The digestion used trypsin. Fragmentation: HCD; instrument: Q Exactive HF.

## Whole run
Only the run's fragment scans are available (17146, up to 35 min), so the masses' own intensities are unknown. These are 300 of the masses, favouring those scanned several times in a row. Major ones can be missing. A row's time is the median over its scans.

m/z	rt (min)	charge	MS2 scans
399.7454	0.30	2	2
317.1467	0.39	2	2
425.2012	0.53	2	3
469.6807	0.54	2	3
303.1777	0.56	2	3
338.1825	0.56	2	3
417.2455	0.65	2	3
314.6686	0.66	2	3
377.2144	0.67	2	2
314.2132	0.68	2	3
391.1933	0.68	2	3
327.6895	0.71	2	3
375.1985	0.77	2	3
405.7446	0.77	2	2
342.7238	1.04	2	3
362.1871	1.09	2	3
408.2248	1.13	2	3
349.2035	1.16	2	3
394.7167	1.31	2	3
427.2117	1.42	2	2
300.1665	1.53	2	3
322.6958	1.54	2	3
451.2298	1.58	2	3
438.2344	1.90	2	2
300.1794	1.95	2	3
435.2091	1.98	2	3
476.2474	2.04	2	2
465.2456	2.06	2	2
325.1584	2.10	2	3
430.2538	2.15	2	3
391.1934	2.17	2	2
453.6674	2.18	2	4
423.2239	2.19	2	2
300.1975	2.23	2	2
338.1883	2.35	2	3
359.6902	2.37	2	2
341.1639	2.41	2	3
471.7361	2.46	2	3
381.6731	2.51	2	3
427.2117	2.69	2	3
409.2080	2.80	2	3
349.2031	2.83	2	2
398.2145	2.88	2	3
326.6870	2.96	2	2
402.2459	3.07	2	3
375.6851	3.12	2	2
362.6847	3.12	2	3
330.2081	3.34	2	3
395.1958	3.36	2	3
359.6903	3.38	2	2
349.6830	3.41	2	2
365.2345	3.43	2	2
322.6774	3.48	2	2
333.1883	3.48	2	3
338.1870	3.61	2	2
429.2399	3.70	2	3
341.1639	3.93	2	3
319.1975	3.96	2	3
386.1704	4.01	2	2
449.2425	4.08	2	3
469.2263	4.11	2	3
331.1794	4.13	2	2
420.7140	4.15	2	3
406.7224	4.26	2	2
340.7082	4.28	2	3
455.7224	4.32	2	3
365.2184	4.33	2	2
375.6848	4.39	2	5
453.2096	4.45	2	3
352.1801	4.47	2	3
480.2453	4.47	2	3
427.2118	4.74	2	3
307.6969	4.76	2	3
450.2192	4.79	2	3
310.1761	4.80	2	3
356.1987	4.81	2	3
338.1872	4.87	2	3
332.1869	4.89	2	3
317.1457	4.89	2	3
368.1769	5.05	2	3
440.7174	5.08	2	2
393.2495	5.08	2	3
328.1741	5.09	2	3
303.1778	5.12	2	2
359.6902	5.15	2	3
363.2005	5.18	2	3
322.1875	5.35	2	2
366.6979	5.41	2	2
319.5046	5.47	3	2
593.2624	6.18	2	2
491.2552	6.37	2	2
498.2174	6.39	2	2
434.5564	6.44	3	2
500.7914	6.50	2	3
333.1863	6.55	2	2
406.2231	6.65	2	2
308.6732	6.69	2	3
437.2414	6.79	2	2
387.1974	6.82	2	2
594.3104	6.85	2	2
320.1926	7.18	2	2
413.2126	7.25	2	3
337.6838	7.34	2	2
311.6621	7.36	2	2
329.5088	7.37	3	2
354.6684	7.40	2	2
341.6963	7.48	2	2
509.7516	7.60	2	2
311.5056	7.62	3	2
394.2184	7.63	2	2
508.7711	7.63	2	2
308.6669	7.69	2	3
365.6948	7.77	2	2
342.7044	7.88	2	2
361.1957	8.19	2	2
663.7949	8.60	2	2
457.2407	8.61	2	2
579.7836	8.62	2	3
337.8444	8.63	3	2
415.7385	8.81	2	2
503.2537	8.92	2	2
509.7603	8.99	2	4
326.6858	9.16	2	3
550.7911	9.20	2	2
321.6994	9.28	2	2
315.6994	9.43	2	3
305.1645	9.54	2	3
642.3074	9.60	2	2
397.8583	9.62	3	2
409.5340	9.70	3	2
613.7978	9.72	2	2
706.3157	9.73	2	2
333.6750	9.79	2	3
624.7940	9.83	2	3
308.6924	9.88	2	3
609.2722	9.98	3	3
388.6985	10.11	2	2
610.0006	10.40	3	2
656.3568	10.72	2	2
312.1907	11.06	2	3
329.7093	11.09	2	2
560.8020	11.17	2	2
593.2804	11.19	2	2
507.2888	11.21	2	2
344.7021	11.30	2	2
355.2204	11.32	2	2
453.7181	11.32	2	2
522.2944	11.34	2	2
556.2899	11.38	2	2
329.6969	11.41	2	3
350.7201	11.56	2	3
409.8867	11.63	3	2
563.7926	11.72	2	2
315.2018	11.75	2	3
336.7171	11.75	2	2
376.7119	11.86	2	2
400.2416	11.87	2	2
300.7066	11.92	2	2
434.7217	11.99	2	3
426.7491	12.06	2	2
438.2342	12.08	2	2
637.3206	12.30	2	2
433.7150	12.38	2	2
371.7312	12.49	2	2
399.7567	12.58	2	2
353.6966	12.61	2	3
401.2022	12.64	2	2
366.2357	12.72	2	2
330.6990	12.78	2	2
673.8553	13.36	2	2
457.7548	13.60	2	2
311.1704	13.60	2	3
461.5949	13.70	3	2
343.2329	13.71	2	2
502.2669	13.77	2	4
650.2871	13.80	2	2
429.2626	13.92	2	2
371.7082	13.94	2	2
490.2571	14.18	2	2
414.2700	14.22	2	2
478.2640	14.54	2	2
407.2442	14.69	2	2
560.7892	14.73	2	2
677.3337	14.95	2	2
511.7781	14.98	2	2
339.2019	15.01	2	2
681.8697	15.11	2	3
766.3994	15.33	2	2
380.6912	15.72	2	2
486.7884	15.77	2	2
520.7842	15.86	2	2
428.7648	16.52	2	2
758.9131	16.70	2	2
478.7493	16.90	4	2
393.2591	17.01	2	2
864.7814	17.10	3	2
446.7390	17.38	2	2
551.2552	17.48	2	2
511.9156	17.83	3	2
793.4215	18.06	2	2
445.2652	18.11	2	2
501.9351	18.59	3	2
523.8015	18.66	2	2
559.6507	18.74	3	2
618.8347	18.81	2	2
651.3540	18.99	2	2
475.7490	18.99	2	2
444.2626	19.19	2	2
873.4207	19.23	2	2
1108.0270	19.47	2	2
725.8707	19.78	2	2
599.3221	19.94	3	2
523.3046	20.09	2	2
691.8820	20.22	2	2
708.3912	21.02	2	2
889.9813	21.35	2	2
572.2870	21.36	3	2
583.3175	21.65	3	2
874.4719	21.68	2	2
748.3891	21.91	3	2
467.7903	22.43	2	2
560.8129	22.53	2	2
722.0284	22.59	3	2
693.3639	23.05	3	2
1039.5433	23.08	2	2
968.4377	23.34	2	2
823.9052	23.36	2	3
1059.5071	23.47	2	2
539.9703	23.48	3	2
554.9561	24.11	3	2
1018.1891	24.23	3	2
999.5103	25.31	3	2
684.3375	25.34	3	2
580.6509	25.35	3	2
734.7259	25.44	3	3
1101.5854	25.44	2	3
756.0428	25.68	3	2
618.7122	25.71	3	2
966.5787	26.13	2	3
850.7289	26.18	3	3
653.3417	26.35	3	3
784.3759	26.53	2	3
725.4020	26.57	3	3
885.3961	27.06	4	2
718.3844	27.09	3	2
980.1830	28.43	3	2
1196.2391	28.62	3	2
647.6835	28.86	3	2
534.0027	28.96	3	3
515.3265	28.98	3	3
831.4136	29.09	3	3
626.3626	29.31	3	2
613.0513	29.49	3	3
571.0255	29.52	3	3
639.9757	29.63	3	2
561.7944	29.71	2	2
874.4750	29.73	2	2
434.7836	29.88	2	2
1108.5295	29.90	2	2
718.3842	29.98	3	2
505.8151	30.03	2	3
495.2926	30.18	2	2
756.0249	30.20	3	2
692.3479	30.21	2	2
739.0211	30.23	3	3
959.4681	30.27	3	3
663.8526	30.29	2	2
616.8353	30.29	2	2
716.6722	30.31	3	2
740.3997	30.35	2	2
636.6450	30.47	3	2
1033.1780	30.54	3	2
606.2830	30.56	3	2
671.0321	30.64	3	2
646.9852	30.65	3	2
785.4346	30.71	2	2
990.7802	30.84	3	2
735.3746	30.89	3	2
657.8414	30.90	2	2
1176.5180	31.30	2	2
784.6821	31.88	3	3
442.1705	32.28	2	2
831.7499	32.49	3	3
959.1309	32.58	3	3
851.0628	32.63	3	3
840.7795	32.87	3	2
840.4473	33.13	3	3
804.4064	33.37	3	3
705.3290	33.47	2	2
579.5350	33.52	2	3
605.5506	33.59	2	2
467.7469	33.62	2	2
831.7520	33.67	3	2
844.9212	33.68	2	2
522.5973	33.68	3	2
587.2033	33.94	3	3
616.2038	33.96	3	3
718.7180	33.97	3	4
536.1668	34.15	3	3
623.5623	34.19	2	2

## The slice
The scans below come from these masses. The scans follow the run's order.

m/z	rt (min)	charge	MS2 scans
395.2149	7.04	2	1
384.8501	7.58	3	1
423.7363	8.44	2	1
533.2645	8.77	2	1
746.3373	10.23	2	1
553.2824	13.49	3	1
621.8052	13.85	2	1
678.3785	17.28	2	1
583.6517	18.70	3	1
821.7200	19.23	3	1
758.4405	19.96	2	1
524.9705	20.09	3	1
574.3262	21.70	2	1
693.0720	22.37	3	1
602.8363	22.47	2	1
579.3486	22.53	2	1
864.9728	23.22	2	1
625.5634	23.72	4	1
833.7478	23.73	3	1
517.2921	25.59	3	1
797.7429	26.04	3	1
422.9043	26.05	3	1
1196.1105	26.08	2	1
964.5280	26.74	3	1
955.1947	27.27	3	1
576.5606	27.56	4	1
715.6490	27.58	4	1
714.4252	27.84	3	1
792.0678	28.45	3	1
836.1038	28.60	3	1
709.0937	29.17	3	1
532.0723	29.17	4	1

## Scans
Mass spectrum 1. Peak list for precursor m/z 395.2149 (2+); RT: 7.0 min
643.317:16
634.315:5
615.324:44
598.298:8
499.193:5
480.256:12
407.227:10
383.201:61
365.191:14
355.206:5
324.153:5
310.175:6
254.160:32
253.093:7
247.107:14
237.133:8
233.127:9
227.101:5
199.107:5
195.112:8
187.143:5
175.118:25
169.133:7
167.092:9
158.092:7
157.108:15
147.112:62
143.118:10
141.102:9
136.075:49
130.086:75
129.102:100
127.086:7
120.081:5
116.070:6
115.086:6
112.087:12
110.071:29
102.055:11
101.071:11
Leading candidate: none found

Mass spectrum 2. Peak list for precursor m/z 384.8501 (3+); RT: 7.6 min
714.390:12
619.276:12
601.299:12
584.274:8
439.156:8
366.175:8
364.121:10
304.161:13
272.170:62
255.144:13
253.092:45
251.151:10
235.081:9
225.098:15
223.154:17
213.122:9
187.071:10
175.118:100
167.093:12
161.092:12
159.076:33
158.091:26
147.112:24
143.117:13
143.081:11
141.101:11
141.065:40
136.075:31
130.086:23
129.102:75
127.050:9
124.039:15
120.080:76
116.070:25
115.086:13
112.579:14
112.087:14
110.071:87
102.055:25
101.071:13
Leading candidate: GEDHINNTPR
Assignment confidence: confident, 99%
Assignments: 175.118 [y1], 110.071 [imm(H)], 272.170 [y2], 159.076 [a2], 158.091 [y1-NH3], 102.055 [imm(E)], 112.087 [imm(R-NH3)], 255.144 [y2-NH3], 714.390 [y6], 601.299 [y5], 187.071 [b2], 366.175 [internal-DHI], 439.156 [b4], 584.274 [y5-NH3]

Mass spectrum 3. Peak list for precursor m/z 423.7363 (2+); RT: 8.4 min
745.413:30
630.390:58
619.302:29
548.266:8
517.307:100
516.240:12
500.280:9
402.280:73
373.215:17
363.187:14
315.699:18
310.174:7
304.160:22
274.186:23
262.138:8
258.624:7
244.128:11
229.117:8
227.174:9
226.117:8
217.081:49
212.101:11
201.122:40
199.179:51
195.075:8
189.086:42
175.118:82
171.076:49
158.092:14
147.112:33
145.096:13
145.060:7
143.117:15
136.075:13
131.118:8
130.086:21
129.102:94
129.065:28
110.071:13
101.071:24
Leading candidate: TDIDKVR
Assignment confidence: confident, 99%
Assignments: 517.307 [y4], 175.118 [y1], 402.280 [y3], 630.390 [y5], 217.081 [b2], 189.086 [a2], 201.122 [internal-DI-CO], 745.413 [y6], 274.186 [y2], 315.699 [y5²⁺], 373.215 [y6²⁺], 158.092 [y1-NH3], 244.128 [internal-DK], 500.280 [y4-NH3], 229.117 [internal-DI]

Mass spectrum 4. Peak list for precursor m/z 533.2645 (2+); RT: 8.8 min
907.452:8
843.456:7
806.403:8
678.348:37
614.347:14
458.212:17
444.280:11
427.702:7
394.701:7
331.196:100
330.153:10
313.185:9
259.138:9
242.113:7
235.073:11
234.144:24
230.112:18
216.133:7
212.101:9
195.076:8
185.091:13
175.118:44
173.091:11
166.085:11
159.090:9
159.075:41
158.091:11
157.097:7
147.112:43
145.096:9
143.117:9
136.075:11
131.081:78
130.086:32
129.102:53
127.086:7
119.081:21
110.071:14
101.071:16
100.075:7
Leading candidate: SATQSM[Oxidation]IPSK
Assignment confidence: confident, 99%
Assignments: 331.196 [y3], 131.081 [a2], 129.102 [y1-H2O], 147.112 [y1], 159.075 [b2], 678.348 [y6], 130.086 [y1-NH3], 234.144 [y2], 230.112 [internal-TQ], 101.071 [imm(Q)], 614.347 [y6-CH4SO], 185.091 [internal-PS], 235.073 [internal-SM[Oxidation]], 173.091 [internal-AT], 444.280 [y4], 212.101 [internal-TQ-H2O], 313.185 [y3-H2O], 145.096 [internal-AT-CO], 907.452 [y8], 806.403 [y7], 242.113 [b3-H2O], 157.097 [internal-PS-CO], 216.133 [y2-H2O], 394.701 [y7-H2O²⁺], 843.456 [y8-CH4SO]

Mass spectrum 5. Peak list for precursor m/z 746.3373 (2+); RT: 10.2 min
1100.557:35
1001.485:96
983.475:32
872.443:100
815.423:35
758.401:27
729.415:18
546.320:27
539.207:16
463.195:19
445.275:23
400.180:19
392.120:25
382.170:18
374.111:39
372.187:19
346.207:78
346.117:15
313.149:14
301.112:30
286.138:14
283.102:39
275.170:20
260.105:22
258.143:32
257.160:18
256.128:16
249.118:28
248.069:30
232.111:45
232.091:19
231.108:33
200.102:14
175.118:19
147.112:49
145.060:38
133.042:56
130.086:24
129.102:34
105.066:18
Leading candidate: SGSC[Carbamidomethyl]VEGGPDTVAQK
Assignment confidence: confident, 99%
Assignments: 872.443 [y9], 1001.485 [y10], 346.207 [y3], 133.042 [imm(C(cam))], 147.112 [y1], 232.111 [internal-C[Carbamidomethyl]V-CO], 374.111 [b4-H2O], 145.060 [b2], 815.423 [y8], 1100.557 [y11], 129.102 [y1-H2O], 983.475 [y10-H2O], 258.143 [y2-NH3], 248.069 [internal-SC[Carbamidomethyl]], 546.320 [y5], 758.401 [y7], 392.120 [b4], 130.086 [y1-NH3], 445.275 [y4], 260.105 [internal-C[Carbamidomethyl]V], 275.170 [y2], 232.091 [b3], 257.160 [y2-H2O], 200.102 [internal-AQ], 286.138 [internal-VEG]

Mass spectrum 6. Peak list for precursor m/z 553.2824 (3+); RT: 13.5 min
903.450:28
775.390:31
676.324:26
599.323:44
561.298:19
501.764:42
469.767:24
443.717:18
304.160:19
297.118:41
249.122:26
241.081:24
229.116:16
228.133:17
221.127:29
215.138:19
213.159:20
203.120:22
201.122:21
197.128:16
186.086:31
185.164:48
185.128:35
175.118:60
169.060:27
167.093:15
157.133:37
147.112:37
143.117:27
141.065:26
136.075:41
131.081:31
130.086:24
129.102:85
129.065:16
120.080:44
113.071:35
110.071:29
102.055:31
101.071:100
Leading candidate: EGQEVIVQVDKEER
Assignment confidence: confident, 99%
Assignments: 101.071 [imm(Q)], 175.118 [y1], 599.323 [y10-NH3²⁺], 501.764 [y8²⁺], 297.118 [b3-H2O], 102.055 [a1], 775.390 [y6], 903.450 [y7], 169.060 [b2-H2O], 676.324 [y5], 304.160 [y2], 561.298 [y4], 443.717 [y7-NH3²⁺]

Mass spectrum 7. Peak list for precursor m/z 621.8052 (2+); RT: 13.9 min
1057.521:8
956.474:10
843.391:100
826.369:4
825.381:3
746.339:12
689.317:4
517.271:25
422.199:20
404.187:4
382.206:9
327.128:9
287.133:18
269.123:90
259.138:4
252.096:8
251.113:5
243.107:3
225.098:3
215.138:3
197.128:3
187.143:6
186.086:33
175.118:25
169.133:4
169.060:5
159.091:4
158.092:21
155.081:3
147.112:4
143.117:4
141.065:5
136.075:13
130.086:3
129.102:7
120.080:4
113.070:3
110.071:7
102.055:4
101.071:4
Leading candidate: NATLPGGDIGGDR
Assignment confidence: confident, 99%
Assignments: 843.391 [y9], 269.123 [b3-H2O], 186.086 [b2], 517.271 [y5], 175.118 [y1], 158.092 [a2], 422.199 [y9²⁺], 287.133 [b3], 746.339 [y8], 956.474 [y10], 382.206 [b4-H2O], 327.128 [internal-PGGD], 1057.521 [y11], 187.143 [internal-TL-CO], 169.060 [b2-NH3], 404.187 [y4], 826.369 [y9-NH3], 689.317 [y7], 259.138 [a3], 197.128 [internal-TL-H2O], 215.138 [internal-TL], 155.081 [internal-PG], 825.381 [y9-H2O]

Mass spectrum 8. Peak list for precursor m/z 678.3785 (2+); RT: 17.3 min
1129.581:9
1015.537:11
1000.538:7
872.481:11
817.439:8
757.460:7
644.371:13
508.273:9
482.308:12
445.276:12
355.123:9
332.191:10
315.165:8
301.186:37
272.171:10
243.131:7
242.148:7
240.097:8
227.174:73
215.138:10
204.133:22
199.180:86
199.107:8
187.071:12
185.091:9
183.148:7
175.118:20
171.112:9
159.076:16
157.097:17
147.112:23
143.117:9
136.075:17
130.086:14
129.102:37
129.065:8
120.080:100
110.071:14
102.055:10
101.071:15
Leading candidate: ILEQDLAQLQGK
Assignment confidence: confident, 99%
Assignments: 199.180 [a2], 227.174 [b2], 129.102 [y1-H2O], 147.112 [y1], 204.133 [y2], 101.071 [imm(Q)], 130.086 [y1-NH3], 644.371 [y6], 445.276 [y4], 872.481 [y8], 102.055 [imm(E)], 332.191 [y3], 215.138 [internal-LE-CO], 1129.581 [y10], 315.165 [y3-NH3], 757.460 [y7], 243.131 [internal-LE], 1000.538 [y9], 242.148 [internal-QL]

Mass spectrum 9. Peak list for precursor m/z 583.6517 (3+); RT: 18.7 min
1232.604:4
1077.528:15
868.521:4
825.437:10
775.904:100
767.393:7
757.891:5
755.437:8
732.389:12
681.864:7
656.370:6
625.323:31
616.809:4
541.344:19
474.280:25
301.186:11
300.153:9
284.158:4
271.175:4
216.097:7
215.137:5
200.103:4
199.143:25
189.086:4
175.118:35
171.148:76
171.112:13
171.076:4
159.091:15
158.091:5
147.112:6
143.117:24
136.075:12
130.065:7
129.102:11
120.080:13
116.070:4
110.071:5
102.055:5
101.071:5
Leading candidate: no peptide assigned

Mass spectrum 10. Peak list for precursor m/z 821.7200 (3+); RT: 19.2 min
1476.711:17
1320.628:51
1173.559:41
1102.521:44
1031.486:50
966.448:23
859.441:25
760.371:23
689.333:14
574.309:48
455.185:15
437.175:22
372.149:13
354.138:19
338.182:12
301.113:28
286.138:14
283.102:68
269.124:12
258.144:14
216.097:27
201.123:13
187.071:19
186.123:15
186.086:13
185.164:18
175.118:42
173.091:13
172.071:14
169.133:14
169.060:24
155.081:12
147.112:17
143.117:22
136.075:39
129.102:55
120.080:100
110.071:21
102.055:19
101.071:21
Leading candidate: EGNATATNVEGVFAAGDVADHVYR
Assignment confidence: confident, 99%
Assignments: 120.080 [imm(F)], 283.102 [b3-H2O], 1320.628 [y12], 1031.486 [y9], 574.309 [y4], 1102.521 [y10], 175.118 [y1], 1173.559 [y11], 136.075 [imm(Y)], 301.113 [b3], 216.097 [internal-TN], 859.441 [y7], 169.060 [b2-H2O], 760.371 [y6], 110.071 [imm(H)], 187.071 [b2], 102.055 [a1], 354.138 [b4-H2O], 1476.711 [y14], 455.185 [b5-H2O], 286.138 [internal-VEG], 172.071 [internal-GN], 689.333 [y5], 372.149 [b4], 186.086 [internal-NA], 173.091 [internal-AT], 155.081 [internal-AT-H2O], 338.182 [y2]

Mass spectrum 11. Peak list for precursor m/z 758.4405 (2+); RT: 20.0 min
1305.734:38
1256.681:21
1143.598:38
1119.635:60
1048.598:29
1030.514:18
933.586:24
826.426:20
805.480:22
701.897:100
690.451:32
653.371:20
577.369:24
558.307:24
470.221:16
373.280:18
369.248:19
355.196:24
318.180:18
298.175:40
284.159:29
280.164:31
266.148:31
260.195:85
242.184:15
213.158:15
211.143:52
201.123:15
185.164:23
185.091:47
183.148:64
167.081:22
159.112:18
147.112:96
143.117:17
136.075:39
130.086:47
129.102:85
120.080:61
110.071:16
Leading candidate: LPSVADKDIGFILK
Assignment confidence: confident, 99%
Assignments: 701.897 [y13²⁺], 147.112 [y1], 129.102 [y1-H2O], 260.195 [y2], 183.148 [a2], 120.080 [imm(F)], 1119.635 [y10], 211.143 [b2], 185.091 [internal-PS], 130.086 [y1-NH3], 298.175 [b3], 1143.598 [b11], 1305.734 [y12], 690.451 [y6], 280.164 [b3-H2O], 266.148 [internal-PSV-H2O], 284.159 [internal-PSV], 1048.598 [y9], 355.196 [internal-PSVA], 577.369 [y5], 805.480 [y7], 167.081 [internal-PS-H2O], 1256.681 [b12], 826.426 [b8], 653.371 [y12²⁺], 318.180 [internal-IGF], 373.280 [y3], 470.221 [internal-PSVAD], 242.184 [y2-H2O]

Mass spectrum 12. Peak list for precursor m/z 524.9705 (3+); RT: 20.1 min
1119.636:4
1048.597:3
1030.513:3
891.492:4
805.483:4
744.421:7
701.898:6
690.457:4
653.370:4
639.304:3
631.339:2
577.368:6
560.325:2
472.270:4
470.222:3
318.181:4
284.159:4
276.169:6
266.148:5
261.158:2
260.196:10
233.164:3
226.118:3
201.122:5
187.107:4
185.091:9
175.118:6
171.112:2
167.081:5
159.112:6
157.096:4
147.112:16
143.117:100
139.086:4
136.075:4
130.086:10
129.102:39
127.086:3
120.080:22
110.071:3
Compared with scan 11, the neutral mass is about 57.02 Da heavier. Recurring here: scan 11's y2, y5, y6, y7, y9, y10, y12²⁺ and y13²⁺.
Leading candidate: [Carbamidomethyl]-LPSVADKDIGFILK
Assignment confidence: fairly confident, 90%
Assignments: 143.117 [a1], 129.102 [y1-H2O], 120.080 [imm(F)], 147.112 [y1], 130.086 [y1-NH3], 260.196 [y2], 185.091 [internal-PS], 577.368 [y5], 701.898 [y13²⁺], 159.112 [internal-SV-CO], 167.081 [internal-PS-H2O], 266.148 [internal-PSV-H2O], 157.096 [internal-PS-CO], 318.181 [internal-IGF], 284.159 [internal-PSV], 187.107 [internal-SV], 690.457 [y6], 1119.636 [y10], 805.483 [y7], 653.370 [y12²⁺], 470.222 [internal-PSVAD], 233.164 [internal-FI-CO], 1048.597 [y9], 560.325 [y10²⁺], 261.158 [internal-FI], 171.112 [b1]

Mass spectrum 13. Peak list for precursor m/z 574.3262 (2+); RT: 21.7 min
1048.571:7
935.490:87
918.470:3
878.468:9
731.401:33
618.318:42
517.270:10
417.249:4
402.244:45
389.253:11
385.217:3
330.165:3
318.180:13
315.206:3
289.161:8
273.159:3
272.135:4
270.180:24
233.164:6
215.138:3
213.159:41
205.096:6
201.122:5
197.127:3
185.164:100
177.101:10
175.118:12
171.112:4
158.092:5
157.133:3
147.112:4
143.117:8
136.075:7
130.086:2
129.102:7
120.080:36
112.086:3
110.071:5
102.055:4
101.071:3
Leading candidate: VLGFITDLGGR
Assignment confidence: confident, 99%
Assignments: 185.164 [a2], 935.490 [y9], 402.244 [y4], 618.318 [y6], 213.159 [b2], 120.080 [imm(F)], 731.401 [y7], 270.180 [b3], 318.180 [internal-LGF], 175.118 [y1], 389.253 [a4], 517.270 [y5], 177.101 [internal-GF-CO], 878.468 [y8], 143.117 [internal-LG-CO], 289.161 [y3], 1048.571 [y10], 205.096 [internal-GF], 158.092 [y1-NH3], 272.135 [y3-NH3], 417.249 [b4], 171.112 [internal-LG], 385.217 [y4-NH3], 215.138 [internal-IT], 918.470 [y9-NH3], 112.086 [imm(R-NH3)], 197.127 [internal-IT-H2O], 330.165 [internal-ITD]

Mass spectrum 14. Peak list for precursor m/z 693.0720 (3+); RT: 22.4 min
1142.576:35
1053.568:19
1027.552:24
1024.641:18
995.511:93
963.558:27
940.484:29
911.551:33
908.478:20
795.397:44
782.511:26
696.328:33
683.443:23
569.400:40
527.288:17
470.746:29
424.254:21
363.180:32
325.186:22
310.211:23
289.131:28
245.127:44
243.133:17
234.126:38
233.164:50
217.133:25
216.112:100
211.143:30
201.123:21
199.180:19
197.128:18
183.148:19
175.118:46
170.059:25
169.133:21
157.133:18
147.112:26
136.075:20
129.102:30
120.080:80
Leading candidate: LFKDHDLALLEVNPLVIK
Assignment confidence: fairly confident, 90%
Assignments: 120.080 [imm(F)], 233.164 [a2], 569.400 [y5], 911.551 [y8], 129.102 [y1-H2O], 940.484 [b8], 470.746 [b8²⁺], 147.112 [y1], 782.511 [y7], 683.443 [y6], 310.211 [internal-PLV], 325.186 [internal-NPL], 424.254 [internal-VNPL], 1053.568 [b9], 1024.641 [y9], 527.288 [b9²⁺]

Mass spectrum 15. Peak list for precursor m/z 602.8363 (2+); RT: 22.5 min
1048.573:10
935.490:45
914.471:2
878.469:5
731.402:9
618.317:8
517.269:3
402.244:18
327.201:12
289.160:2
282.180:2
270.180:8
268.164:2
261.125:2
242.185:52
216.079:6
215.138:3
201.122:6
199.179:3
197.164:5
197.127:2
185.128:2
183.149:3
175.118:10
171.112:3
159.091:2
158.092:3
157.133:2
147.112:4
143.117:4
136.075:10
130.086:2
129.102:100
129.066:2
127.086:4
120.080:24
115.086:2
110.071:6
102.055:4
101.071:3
Relative to scan 13, this peptide measures about 57.02 Da heavier. Shared peaks include scan 13's y3, y4, y5, y6, y7, y8, y9 and y10. Moved by the same mass: that scan's b2 to 270.180, b3 to 327.201.
Leading candidate: [Carbamidomethyl]-VLGFITDLGGR
Assignment confidence: fairly confident, 85%
Assignments: 129.102 [a1], 242.185 [a2], 935.490 [y9], 120.080 [imm(F)], 402.244 [y4], 327.201 [b3], 1048.573 [y10], 175.118 [y1], 731.402 [y7], 270.180 [b2], 618.317 [y6], 878.469 [y8], 143.117 [internal-LG-CO], 215.138 [internal-IT], 158.092 [y1-NH3], 171.112 [internal-LG], 517.269 [y5], 289.160 [y3], 197.127 [internal-IT-H2O]

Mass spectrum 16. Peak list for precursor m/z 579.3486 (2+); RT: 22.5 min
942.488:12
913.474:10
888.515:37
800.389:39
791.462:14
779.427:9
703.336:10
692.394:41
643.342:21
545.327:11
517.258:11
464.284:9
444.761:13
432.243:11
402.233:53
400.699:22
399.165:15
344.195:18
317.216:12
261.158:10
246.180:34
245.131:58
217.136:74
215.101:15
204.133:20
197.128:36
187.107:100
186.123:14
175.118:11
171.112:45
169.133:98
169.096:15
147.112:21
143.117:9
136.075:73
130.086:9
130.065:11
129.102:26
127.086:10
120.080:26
Leading candidate: IGVPVFLADVK
Assignment confidence: confident, 98%
Assignments: 171.112 [b2], 692.394 [y6], 888.515 [y8], 246.180 [y2], 120.080 [imm(F)], 129.102 [y1-H2O], 643.342 [internal-PVFLAD], 147.112 [y1], 344.195 [internal-PVF], 791.462 [y7], 444.761 [y8²⁺], 545.327 [y5], 432.243 [y4], 130.086 [y1-NH3], 143.117 [a2]

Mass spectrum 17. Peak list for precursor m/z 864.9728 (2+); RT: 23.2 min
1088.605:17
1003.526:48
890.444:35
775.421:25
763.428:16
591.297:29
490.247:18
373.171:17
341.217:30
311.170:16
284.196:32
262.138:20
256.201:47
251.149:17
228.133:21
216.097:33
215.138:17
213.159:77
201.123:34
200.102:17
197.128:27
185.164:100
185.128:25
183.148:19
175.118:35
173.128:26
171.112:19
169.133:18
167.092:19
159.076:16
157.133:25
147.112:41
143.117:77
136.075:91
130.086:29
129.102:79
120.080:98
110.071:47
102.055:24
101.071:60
Leading candidate: LVATNNLLDALTVEDK
Assignment confidence: confident, 99%
Assignments: 185.164 [a2], 129.102 [y1-H2O], 213.159 [b2], 1003.526 [y9], 256.201 [a3], 147.112 [y1], 890.444 [y8], 284.196 [b3], 341.217 [internal-NLL], 591.297 [y5], 130.086 [y1-NH3], 775.421 [y7], 102.055 [imm(E)], 262.138 [y2], 490.247 [y4], 373.171 [y3-H2O]

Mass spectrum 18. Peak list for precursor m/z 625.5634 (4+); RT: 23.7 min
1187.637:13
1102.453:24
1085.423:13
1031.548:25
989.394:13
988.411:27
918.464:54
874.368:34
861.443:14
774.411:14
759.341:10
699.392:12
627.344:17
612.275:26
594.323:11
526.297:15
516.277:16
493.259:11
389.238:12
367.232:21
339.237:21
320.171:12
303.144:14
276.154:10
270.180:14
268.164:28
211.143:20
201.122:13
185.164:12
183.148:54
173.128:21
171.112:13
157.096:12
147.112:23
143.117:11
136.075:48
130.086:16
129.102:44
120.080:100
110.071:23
Leading candidate: YRYEFDNNPLGVIGSFTHLEK
Assignment confidence: confident, 99%
Assignments: 120.080 [imm(F)], 183.148 [internal-PL-CO], 918.464 [y8], 136.075 [imm(Y)], 129.102 [y1-H2O], 874.368 [b6], 268.164 [internal-PLG], 988.411 [b7], 612.275 [b4], 1031.548 [y9], 1102.453 [b8], 110.071 [imm(H)], 147.112 [y1], 367.232 [internal-PLGV], 211.143 [internal-PL], 627.344 [y5], 130.086 [y1-NH3], 516.277 [y9²⁺], 526.297 [y4], 270.180 [internal-LGV], 303.144 [b2-NH3], 774.411 [y6], 861.443 [y7], 1085.423 [b8-NH3], 171.112 [internal-LG], 1187.637 [y11], 157.096 [internal-GV], 389.238 [y3], 699.392 [y13²⁺], 320.171 [b2], 143.117 [internal-LG-CO], 594.323 [y11²⁺], 759.341 [b5], 276.154 [y2]

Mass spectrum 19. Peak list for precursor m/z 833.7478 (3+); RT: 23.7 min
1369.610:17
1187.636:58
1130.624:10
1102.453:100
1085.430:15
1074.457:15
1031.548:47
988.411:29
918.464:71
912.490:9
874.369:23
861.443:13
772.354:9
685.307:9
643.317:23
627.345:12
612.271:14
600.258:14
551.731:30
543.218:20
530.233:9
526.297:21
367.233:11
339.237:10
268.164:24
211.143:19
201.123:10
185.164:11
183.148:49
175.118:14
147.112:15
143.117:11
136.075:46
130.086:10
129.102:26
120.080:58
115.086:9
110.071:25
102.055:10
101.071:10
Same neutral mass as scan 18, in a different charge state and at about the same time. The peaks in common include scan 18's b8, y1, y4, y5, y7, y8, y9 and y11.
Leading candidate: YRYEFDNNPLGVIGSFTHLEK
Assignment confidence: confident, 99%
Assignments: 1102.453 [b8], 918.464 [y8], 120.080 [imm(F)], 1187.636 [y11], 183.148 [internal-PL-CO], 1031.548 [y9], 136.075 [imm(Y)], 551.731 [b8²⁺], 988.411 [b7], 129.102 [y1-H2O], 110.071 [imm(H)], 268.164 [internal-PLG], 874.369 [b6], 526.297 [y4], 543.218 [b8-NH3²⁺], 211.143 [internal-PL], 1369.610 [b11], 147.112 [y1], 1074.457 [a8], 1085.430 [b8-NH3], 600.258 [b9²⁺], 612.271 [b4], 861.443 [y7], 627.345 [y5], 367.233 [internal-PLGV], 1130.624 [y10], 130.086 [y1-NH3], 102.055 [imm(E)], 685.307 [b11²⁺]

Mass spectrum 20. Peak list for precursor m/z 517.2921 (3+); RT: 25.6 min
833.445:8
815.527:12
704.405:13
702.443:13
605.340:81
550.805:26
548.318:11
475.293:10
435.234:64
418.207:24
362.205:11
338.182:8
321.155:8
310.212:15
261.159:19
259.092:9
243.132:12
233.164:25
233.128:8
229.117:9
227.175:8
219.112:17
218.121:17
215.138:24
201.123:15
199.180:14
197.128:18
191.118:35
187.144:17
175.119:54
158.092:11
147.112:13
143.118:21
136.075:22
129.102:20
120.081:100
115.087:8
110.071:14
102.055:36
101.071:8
Leading candidate: ITLFLEEVGLPYR
Assignment confidence: confident, 99%
Assignments: 120.081 [imm(F)], 605.340 [y5], 435.234 [y3], 175.119 [y1], 102.055 [imm(E)], 233.164 [internal-LF-CO], 418.207 [y3-NH3], 215.138 [b2], 136.075 [imm(Y)], 261.159 [internal-LF], 197.128 [b2-H2O], 187.144 [a2], 218.121 [y3²⁺], 310.212 [b3-H2O], 201.123 [internal-EV-CO], 704.405 [y6], 243.132 [internal-LE], 362.205 [internal-TLF], 548.318 [y4], 158.092 [y1-NH3], 475.293 [b4], 259.092 [internal-EE], 229.117 [internal-EV], 321.155 [y2-NH3], 338.182 [y2], 833.445 [y7]

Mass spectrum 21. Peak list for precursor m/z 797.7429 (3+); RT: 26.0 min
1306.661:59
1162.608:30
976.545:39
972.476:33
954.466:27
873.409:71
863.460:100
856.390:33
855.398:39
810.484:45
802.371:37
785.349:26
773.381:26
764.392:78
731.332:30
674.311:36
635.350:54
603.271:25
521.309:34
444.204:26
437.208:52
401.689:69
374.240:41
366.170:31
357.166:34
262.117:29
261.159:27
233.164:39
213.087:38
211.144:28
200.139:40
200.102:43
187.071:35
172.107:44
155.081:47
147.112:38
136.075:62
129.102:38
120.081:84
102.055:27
Leading candidate: QAPDFTAAAVLGSGEIVENFNLK
Assignment confidence: confident, 99%
Assignments: 863.460 [y7], 120.081 [imm(F)], 764.392 [y6], 873.409 [b9], 1306.661 [y12], 635.350 [y5], 172.107 [a2], 200.102 [b2], 374.240 [y3], 855.398 [b9-H2O], 976.545 [y8], 147.112 [y1], 129.102 [y1-H2O], 213.087 [internal-PD], 802.371 [b8], 187.071 [internal-GE], 521.309 [y4], 972.476 [b10], 731.332 [b7], 1162.608 [y10], 262.117 [internal-NF], 954.466 [b10-H2O], 261.159 [y4²⁺], 102.055 [imm(E)], 785.349 [b8-NH3], 603.271 [internal-PDFTAA]

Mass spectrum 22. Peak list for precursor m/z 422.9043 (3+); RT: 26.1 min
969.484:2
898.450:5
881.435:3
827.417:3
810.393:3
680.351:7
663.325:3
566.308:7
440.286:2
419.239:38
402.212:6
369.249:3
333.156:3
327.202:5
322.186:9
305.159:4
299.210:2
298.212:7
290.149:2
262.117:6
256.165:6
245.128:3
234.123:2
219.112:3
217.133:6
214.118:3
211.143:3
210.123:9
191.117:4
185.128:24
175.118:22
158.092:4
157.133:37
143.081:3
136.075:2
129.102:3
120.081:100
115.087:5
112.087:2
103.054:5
Leading candidate: ALLAAFNFPFR
Assignment confidence: confident, 99%
Assignments: 120.081 [imm(F)], 419.239 [y3], 157.133 [a2], 185.128 [b2], 175.118 [y1], 322.186 [y2], 210.123 [y3²⁺], 680.351 [y5], 566.308 [y4], 298.212 [b3], 262.117 [internal-FN], 256.165 [internal-LAA], 217.133 [internal-FP-CO], 402.212 [y3-NH3], 898.450 [y7], 115.087 [internal-AA-CO], 305.159 [y2-NH3], 158.092 [y1-NH3], 191.117 [internal-AF-CO], 663.325 [y5-NH3], 369.249 [b4], 245.128 [internal-FP], 827.417 [y6], 810.393 [y6-NH3], 881.435 [y7-NH3], 219.112 [internal-AF], 333.156 [internal-AFN], 143.081 [internal-AA], 969.484 [y8], 440.286 [b5], 112.087 [imm(R-NH3)], 234.123 [internal-FN-CO], 290.149 [internal-AAF]

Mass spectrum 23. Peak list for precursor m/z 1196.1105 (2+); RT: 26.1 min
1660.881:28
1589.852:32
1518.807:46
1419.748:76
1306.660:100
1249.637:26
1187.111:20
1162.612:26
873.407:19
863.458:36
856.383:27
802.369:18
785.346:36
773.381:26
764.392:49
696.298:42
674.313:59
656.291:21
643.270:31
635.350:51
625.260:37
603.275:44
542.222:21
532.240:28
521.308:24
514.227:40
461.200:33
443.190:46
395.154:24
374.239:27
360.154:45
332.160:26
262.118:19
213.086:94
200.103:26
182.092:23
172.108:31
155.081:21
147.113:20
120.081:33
Same neutral mass as scan 21, at another charge and at about the same time. Recurring here: that scan's y1, y3, y4, y5, y6, y7, y10 and y12.
Leading candidate: QAPDFTAAAVLGSGEIVENFNLK
Assignment confidence: confident, 99%
Assignments: 1306.660 [y12], 213.086 [internal-PD], 1419.748 [y13], 635.350 [y5], 764.392 [y6], 1518.807 [y14], 360.154 [internal-PDF], 603.275 [internal-PDFTAA], 863.458 [y7], 785.346 [b8-NH3], 120.081 [imm(F)], 461.200 [internal-PDFT], 1589.852 [y15], 643.270 [b6-NH3], 172.108 [a2], 532.240 [internal-PDFTA], 1660.881 [y16], 374.239 [y3], 856.383 [b9-NH3], 200.103 [b2], 1162.612 [y10], 1249.637 [y11], 395.154 [b4-NH3], 521.308 [y4], 182.092 [b2-H2O], 542.222 [b5-NH3], 147.113 [y1], 1187.111 [p-H2O²⁺], 262.118 [internal-NF], 873.407 [b9], 802.369 [b8]

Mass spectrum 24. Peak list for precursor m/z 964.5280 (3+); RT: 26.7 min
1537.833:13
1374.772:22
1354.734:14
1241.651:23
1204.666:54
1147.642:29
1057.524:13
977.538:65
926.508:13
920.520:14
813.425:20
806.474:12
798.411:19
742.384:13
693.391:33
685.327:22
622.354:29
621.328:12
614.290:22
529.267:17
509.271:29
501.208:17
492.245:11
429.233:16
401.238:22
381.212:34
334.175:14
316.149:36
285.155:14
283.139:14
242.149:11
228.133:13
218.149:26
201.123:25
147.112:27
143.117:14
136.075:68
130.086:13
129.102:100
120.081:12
Leading candidate: ISDIKPGQW[Dioxidation]IAIYGLGGLGNLALQYAK
Assignment confidence: leaning, 80%
Assignments: 129.102 [y1-H2O], 136.075 [imm(Y)], 977.538 [y9], 1204.666 [y12], 316.149 [b3], 381.212 [y3], 693.391 [y6], 1147.642 [y11], 509.271 [y4], 622.354 [y5], 147.112 [y1], 218.149 [y2], 201.123 [b2], 1241.651 [b11], 1374.772 [y14], 401.238 [a4], 685.327 [internal-PGQW[Dioxidation]IA], 614.290 [internal-PGQW[Dioxidation]I], 529.267 [b9²⁺], 501.208 [internal-PGQW[Dioxidation]], 429.233 [b4], 1354.734 [b12], 334.175 [internal-IYG], 285.155 [internal-LGN], 920.520 [y8], 283.139 [internal-PGQ], 130.086 [y1-NH3], 1057.524 [b9], 228.133 [internal-NL], 1537.833 [y15], 806.474 [y7], 621.328 [b11²⁺], 242.149 [internal-LQ], 492.245 [y4-NH3]

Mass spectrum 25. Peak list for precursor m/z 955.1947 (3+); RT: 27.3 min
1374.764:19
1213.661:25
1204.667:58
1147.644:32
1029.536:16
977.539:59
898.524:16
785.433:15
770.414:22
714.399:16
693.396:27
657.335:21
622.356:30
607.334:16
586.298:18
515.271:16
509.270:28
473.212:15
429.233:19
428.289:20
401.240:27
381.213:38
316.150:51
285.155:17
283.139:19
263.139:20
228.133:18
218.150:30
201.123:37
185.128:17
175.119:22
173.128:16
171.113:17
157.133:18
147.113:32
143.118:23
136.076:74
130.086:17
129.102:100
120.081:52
Leading candidate: ISDIKPGQW[Trp->Kynurenin]IAIYGLGGLGNLALQYAK
Assignment confidence: fairly confident, 85%
Assignments: 129.102 [y1-H2O], 136.076 [imm(Y)], 977.539 [y9], 1204.667 [y12], 316.150 [b3], 381.213 [y3], 201.123 [b2], 1147.644 [y11], 147.113 [y1], 218.150 [y2], 622.356 [y5], 509.270 [y4], 693.396 [y6], 401.240 [a4], 1213.661 [b11], 143.118 [internal-GL-CO], 657.335 [internal-PGQW[Trp->Kynurenin]IA], 1374.764 [y14], 429.233 [b4], 283.139 [internal-PGQ], 228.133 [internal-NL], 157.133 [internal-IA-CO], 586.298 [internal-PGQW[Trp->Kynurenin]I], 185.128 [internal-IA], 130.086 [y1-NH3], 285.155 [internal-LGN], 171.113 [internal-GL], 173.128 [a2], 1029.536 [b9], 607.334 [b11²⁺], 515.271 [b9²⁺], 473.212 [internal-PGQW[Trp->Kynurenin]]

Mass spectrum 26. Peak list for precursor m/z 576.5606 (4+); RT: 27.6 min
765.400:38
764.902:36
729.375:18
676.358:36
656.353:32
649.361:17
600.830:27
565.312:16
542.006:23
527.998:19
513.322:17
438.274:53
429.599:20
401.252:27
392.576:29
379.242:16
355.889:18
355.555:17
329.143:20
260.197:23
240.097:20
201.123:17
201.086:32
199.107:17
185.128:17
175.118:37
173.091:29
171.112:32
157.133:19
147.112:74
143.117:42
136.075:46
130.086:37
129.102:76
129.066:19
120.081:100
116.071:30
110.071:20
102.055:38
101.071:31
Leading candidate: SKEFIAVAEQAEQDLRDLLK
Assignment confidence: fairly confident, 90%
Assignments: 120.081 [imm(F)], 129.102 [y1-H2O], 147.112 [y1], 102.055 [imm(E)], 765.400 [y13²⁺ M+1], 130.086 [y1-NH3], 764.902 [y13²⁺], 676.358 [b6], 656.353 [y11-NH3²⁺], 101.071 [imm(Q)], 173.091 [b3²⁺], 600.830 [y10²⁺], 260.197 [y2], 329.143 [internal-AEQ], 729.375 [y12²⁺], 199.107 [b2-NH3], 565.312 [y9²⁺]

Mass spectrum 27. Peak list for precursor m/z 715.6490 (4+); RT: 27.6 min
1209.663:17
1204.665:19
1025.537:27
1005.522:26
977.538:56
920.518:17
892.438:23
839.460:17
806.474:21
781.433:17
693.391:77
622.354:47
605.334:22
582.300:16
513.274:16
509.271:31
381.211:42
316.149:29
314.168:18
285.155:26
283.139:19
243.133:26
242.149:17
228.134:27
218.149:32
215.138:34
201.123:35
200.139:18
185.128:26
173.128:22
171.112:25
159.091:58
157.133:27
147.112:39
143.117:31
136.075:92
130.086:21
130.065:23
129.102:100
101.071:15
Relative to scan 25, this peptide measures about 4.00 Da lighter. Shared peaks include that scan's y1, y2, y3, y4, y5, y6, y9 and y12. Moved by the same mass, divided by the ion's charge: scan 25's b9 to 1025.537, b9²⁺ to 513.274, b11 to 1209.663, b11²⁺ to 605.334.
Leading candidate: ISDIKPGQWIAIYGLGGLGNLALQYAK
Assignment confidence: confident, 99%
Assignments: 129.102 [y1-H2O], 136.075 [imm(Y)], 693.391 [y6], 159.091 [imm(W)], 977.538 [y9], 622.354 [y5], 381.211 [y3], 147.112 [y1], 201.123 [b2], 218.149 [y2], 143.117 [internal-GL-CO], 509.271 [y4], 316.149 [b3], 228.134 [internal-NL], 157.133 [internal-IA-CO], 1025.537 [b9], 185.128 [internal-IA], 285.155 [internal-LGN], 171.112 [internal-GL], 173.128 [a2], 605.334 [b11²⁺], 806.474 [y7], 130.086 [y1-NH3], 1204.665 [y12], 283.139 [internal-PGQ], 200.139 [y2-H2O], 1209.663 [b11], 839.460 [b8], 920.518 [y8], 242.149 [internal-LQ], 582.300 [internal-PGQWI], 513.274 [b9²⁺], 101.071 [imm(Q)]

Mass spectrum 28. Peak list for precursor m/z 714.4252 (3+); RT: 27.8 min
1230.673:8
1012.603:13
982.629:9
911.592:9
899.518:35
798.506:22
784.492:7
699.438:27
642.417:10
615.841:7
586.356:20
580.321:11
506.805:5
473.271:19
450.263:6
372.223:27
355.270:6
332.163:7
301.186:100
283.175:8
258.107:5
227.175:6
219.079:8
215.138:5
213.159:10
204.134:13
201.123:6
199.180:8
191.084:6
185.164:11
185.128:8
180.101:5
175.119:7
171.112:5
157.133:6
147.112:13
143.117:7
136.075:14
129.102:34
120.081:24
Leading candidate: KIITSVAADIM[Oxidation]ALVLLTAPGK
Assignment confidence: confident, 99%
Assignments: 301.186 [y3], 899.518 [b9], 129.102 [y1-H2O], 372.223 [y4], 699.438 [y7], 798.506 [y8], 586.356 [y6], 473.271 [y5], 204.134 [y2], 1012.603 [b10], 147.112 [y1], 185.164 [internal-LV-CO], 580.321 [b11²⁺], 213.159 [internal-LV], 642.417 [b6], 911.592 [y9], 982.629 [y10], 219.079 [internal-M[Oxidation]A], 283.175 [y3-H2O], 185.128 [internal-AL], 1230.673 [b12], 199.180 [internal-II-CO], 143.117 [internal-VA-CO], 332.163 [internal-IM[Oxidation]A], 784.492 [b8], 615.841 [b12²⁺], 355.270 [b3], 227.175 [internal-II], 191.084 [internal-M[Oxidation]A-CO], 157.133 [internal-AL-CO], 450.263 [b9²⁺], 171.112 [internal-VA], 506.805 [b10²⁺], 215.138 [internal-IT], 258.107 [internal-AAD]

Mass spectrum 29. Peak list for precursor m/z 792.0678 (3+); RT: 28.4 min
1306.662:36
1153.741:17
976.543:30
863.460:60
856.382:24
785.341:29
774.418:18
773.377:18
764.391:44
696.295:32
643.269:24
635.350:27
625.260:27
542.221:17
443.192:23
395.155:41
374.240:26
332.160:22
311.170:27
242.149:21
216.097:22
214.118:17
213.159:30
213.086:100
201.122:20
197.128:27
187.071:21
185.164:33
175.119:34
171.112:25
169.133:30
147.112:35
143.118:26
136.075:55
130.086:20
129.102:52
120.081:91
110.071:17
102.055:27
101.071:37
Relative to scan 23, the neutral mass is about 17.02 Da lighter. Shared peaks include that scan's y1, y3, y5, y6, y7 and y12. Moved by the same mass: that scan's b8 to 785.341, b9 to 856.382.
Leading candidate: [Gln->pyro-Glu]-QAPDFTAAAVLGSGEIVENFNLK
Assignment confidence: confident, 99%
Assignments: 213.086 [internal-PD], 120.081 [imm(F)], 863.460 [y7], 129.102 [y1-H2O], 764.391 [y6], 395.155 [b4], 101.071 [imm(Q)], 1306.662 [y12], 147.112 [y1], 185.164 [internal-VL-CO], 696.295 [b7-H2O], 213.159 [internal-VL], 976.543 [y8], 785.341 [b8], 635.350 [y5], 102.055 [imm(E)], 625.260 [b6-H2O], 374.240 [y3], 143.118 [internal-AV-CO], 171.112 [internal-AV], 856.382 [b9], 643.269 [b6], 242.149 [internal-AAV], 187.071 [internal-GE], 130.086 [y1-NH3], 214.118 [internal-AAA], 542.221 [b5]

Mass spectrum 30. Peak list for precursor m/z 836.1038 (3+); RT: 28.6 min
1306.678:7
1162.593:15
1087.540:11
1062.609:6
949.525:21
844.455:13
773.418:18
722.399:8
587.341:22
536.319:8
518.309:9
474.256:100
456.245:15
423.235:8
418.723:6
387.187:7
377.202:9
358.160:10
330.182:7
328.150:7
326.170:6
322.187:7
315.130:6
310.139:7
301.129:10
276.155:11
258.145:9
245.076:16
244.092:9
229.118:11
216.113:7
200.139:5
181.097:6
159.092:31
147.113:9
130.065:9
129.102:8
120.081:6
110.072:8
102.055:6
Leading candidate: AIHTLWNILDELDQAWLPTEK
Assignment confidence: confident, 99%
Assignments: 474.256 [y4], 159.092 [imm(W)], 587.341 [y5], 949.525 [b8], 773.418 [y6], 245.076 [internal-DE], 456.245 [y4-H2O], 844.455 [y7], 276.155 [y2], 1087.540 [y9], 229.118 [y4-NH3²⁺], 358.160 [internal-LDE], 301.129 [internal-WN], 258.145 [y2-H2O], 147.113 [y1], 377.202 [y3], 244.092 [internal-DQ], 518.309 [b5-H2O], 536.319 [b5], 423.235 [b4], 722.399 [b6], 110.072 [imm(H)], 129.102 [y1-H2O], 328.150 [internal-PTE], 310.139 [internal-PTE-H2O], 1306.678 [b11], 322.187 [b3], 102.055 [imm(E)], 1062.609 [b9], 418.723 [b7²⁺], 315.130 [internal-DQA]

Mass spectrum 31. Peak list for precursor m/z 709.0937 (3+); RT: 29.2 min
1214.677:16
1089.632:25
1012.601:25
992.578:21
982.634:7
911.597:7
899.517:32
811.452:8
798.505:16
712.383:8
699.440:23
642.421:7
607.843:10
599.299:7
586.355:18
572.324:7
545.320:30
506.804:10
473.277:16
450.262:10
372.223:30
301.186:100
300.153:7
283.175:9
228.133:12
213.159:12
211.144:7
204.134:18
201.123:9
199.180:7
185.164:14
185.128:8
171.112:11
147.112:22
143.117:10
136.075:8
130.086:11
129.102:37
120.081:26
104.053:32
Against scan 28, this peptide measures about 15.99 Da lighter. Recurring here: that scan's y2, y3, y4, y6, y7, y8, y9 and y10. Shifted by that mass, divided by the ion's charge: that scan's b11²⁺ to 572.324, b12 to 1214.677, b12²⁺ to 607.843.
Leading candidate: KIITSVAADIMALVLLTAPGK
Assignment confidence: confident, 99%
Assignments: 301.186 [y3], 129.102 [y1-H2O], 899.517 [b9], 104.053 [imm(M)], 372.223 [y4], 1012.601 [b10], 699.440 [y7], 147.112 [y1], 586.355 [y6], 204.134 [y2], 798.505 [y8], 1214.677 [b12], 185.164 [internal-LV-CO], 228.133 [y5-H2O²⁺], 213.159 [internal-LV], 171.112 [internal-VA], 130.086 [y1-NH3], 143.117 [internal-VA-CO], 450.262 [b9²⁺], 506.804 [b10²⁺], 607.843 [b12²⁺], 283.175 [y3-H2O], 185.128 [internal-AL], 911.597 [y9], 300.153 [internal-ADI], 982.634 [y10], 642.421 [b6], 572.324 [b11²⁺]

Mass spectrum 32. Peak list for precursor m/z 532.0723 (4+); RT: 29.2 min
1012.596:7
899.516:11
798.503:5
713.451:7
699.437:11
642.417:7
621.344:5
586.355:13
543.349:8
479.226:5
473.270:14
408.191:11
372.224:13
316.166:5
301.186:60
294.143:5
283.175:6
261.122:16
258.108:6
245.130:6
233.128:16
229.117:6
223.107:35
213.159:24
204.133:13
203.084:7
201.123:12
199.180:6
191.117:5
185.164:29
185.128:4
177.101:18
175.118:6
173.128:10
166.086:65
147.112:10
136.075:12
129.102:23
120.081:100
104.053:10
The same neutral mass as scan 31, at another charge and at about the same time. Shared peaks include that scan's b10, y1, y2, y3, y4, y6, y7 and y8.
Leading candidate: KIITSVAADIMALVLLTAPGK
Assignment confidence: confident, 99%
Assignments: 301.186 [y3], 129.102 [y1-H2O], 473.270 [y5], 586.355 [y6], 204.133 [y2], 372.224 [y4], 899.516 [b9], 699.437 [y7], 147.112 [y1], 104.053 [imm(M)], 543.349 [b5], 642.417 [b6], 1012.596 [b10], 713.451 [b7], 258.108 [internal-AAD], 283.175 [y3-H2O], 798.503 [y8], 316.166 [internal-IMA]

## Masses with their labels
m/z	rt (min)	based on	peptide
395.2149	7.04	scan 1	unknown
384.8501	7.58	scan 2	GEDHINNTPR
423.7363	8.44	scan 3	TDIDKVR
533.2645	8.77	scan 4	SATQSM[Oxidation]IPSK
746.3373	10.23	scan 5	SGSC[Carbamidomethyl]VEGGPDTVAQK
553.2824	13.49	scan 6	EGQEVIVQVDKEER
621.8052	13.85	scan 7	NATLPGGDIGGDR
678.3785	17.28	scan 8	ILEQDLAQLQGK
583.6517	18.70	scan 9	unknown
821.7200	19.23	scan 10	EGNATATNVEGVFAAGDVADHVYR
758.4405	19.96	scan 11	LPSVADKDIGFILK
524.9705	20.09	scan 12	[Carbamidomethyl]-LPSVADKDIGFILK
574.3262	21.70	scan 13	VLGFITDLGGR
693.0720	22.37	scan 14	LFKDHDLALLEVNPLVIK
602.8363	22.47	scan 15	[Carbamidomethyl]-VLGFITDLGGR
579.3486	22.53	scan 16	IGVPVFLADVK
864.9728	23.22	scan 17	LVATNNLLDALTVEDK
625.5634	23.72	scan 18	YRYEFDNNPLGVIGSFTHLEK
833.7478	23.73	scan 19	YRYEFDNNPLGVIGSFTHLEK
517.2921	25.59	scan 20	ITLFLEEVGLPYR
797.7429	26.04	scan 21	QAPDFTAAAVLGSGEIVENFNLK
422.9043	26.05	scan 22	ALLAAFNFPFR
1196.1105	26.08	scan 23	QAPDFTAAAVLGSGEIVENFNLK
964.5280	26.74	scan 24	ISDIKPGQW[Dioxidation]IAIYGLGGLGNLALQYAK (uncertain)
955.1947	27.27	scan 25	ISDIKPGQW[Trp->Kynurenin]IAIYGLGGLGNLALQYAK
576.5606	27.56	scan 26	SKEFIAVAEQAEQDLRDLLK
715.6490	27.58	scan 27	ISDIKPGQWIAIYGLGGLGNLALQYAK
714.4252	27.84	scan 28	KIITSVAADIM[Oxidation]ALVLLTAPGK
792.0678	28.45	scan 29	[Gln->pyro-Glu]-QAPDFTAAAVLGSGEIVENFNLK
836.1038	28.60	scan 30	AIHTLWNILDELDQAWLPTEK
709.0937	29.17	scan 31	KIITSVAADIMALVLLTAPGK
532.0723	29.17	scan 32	KIITSVAADIMALVLLTAPGK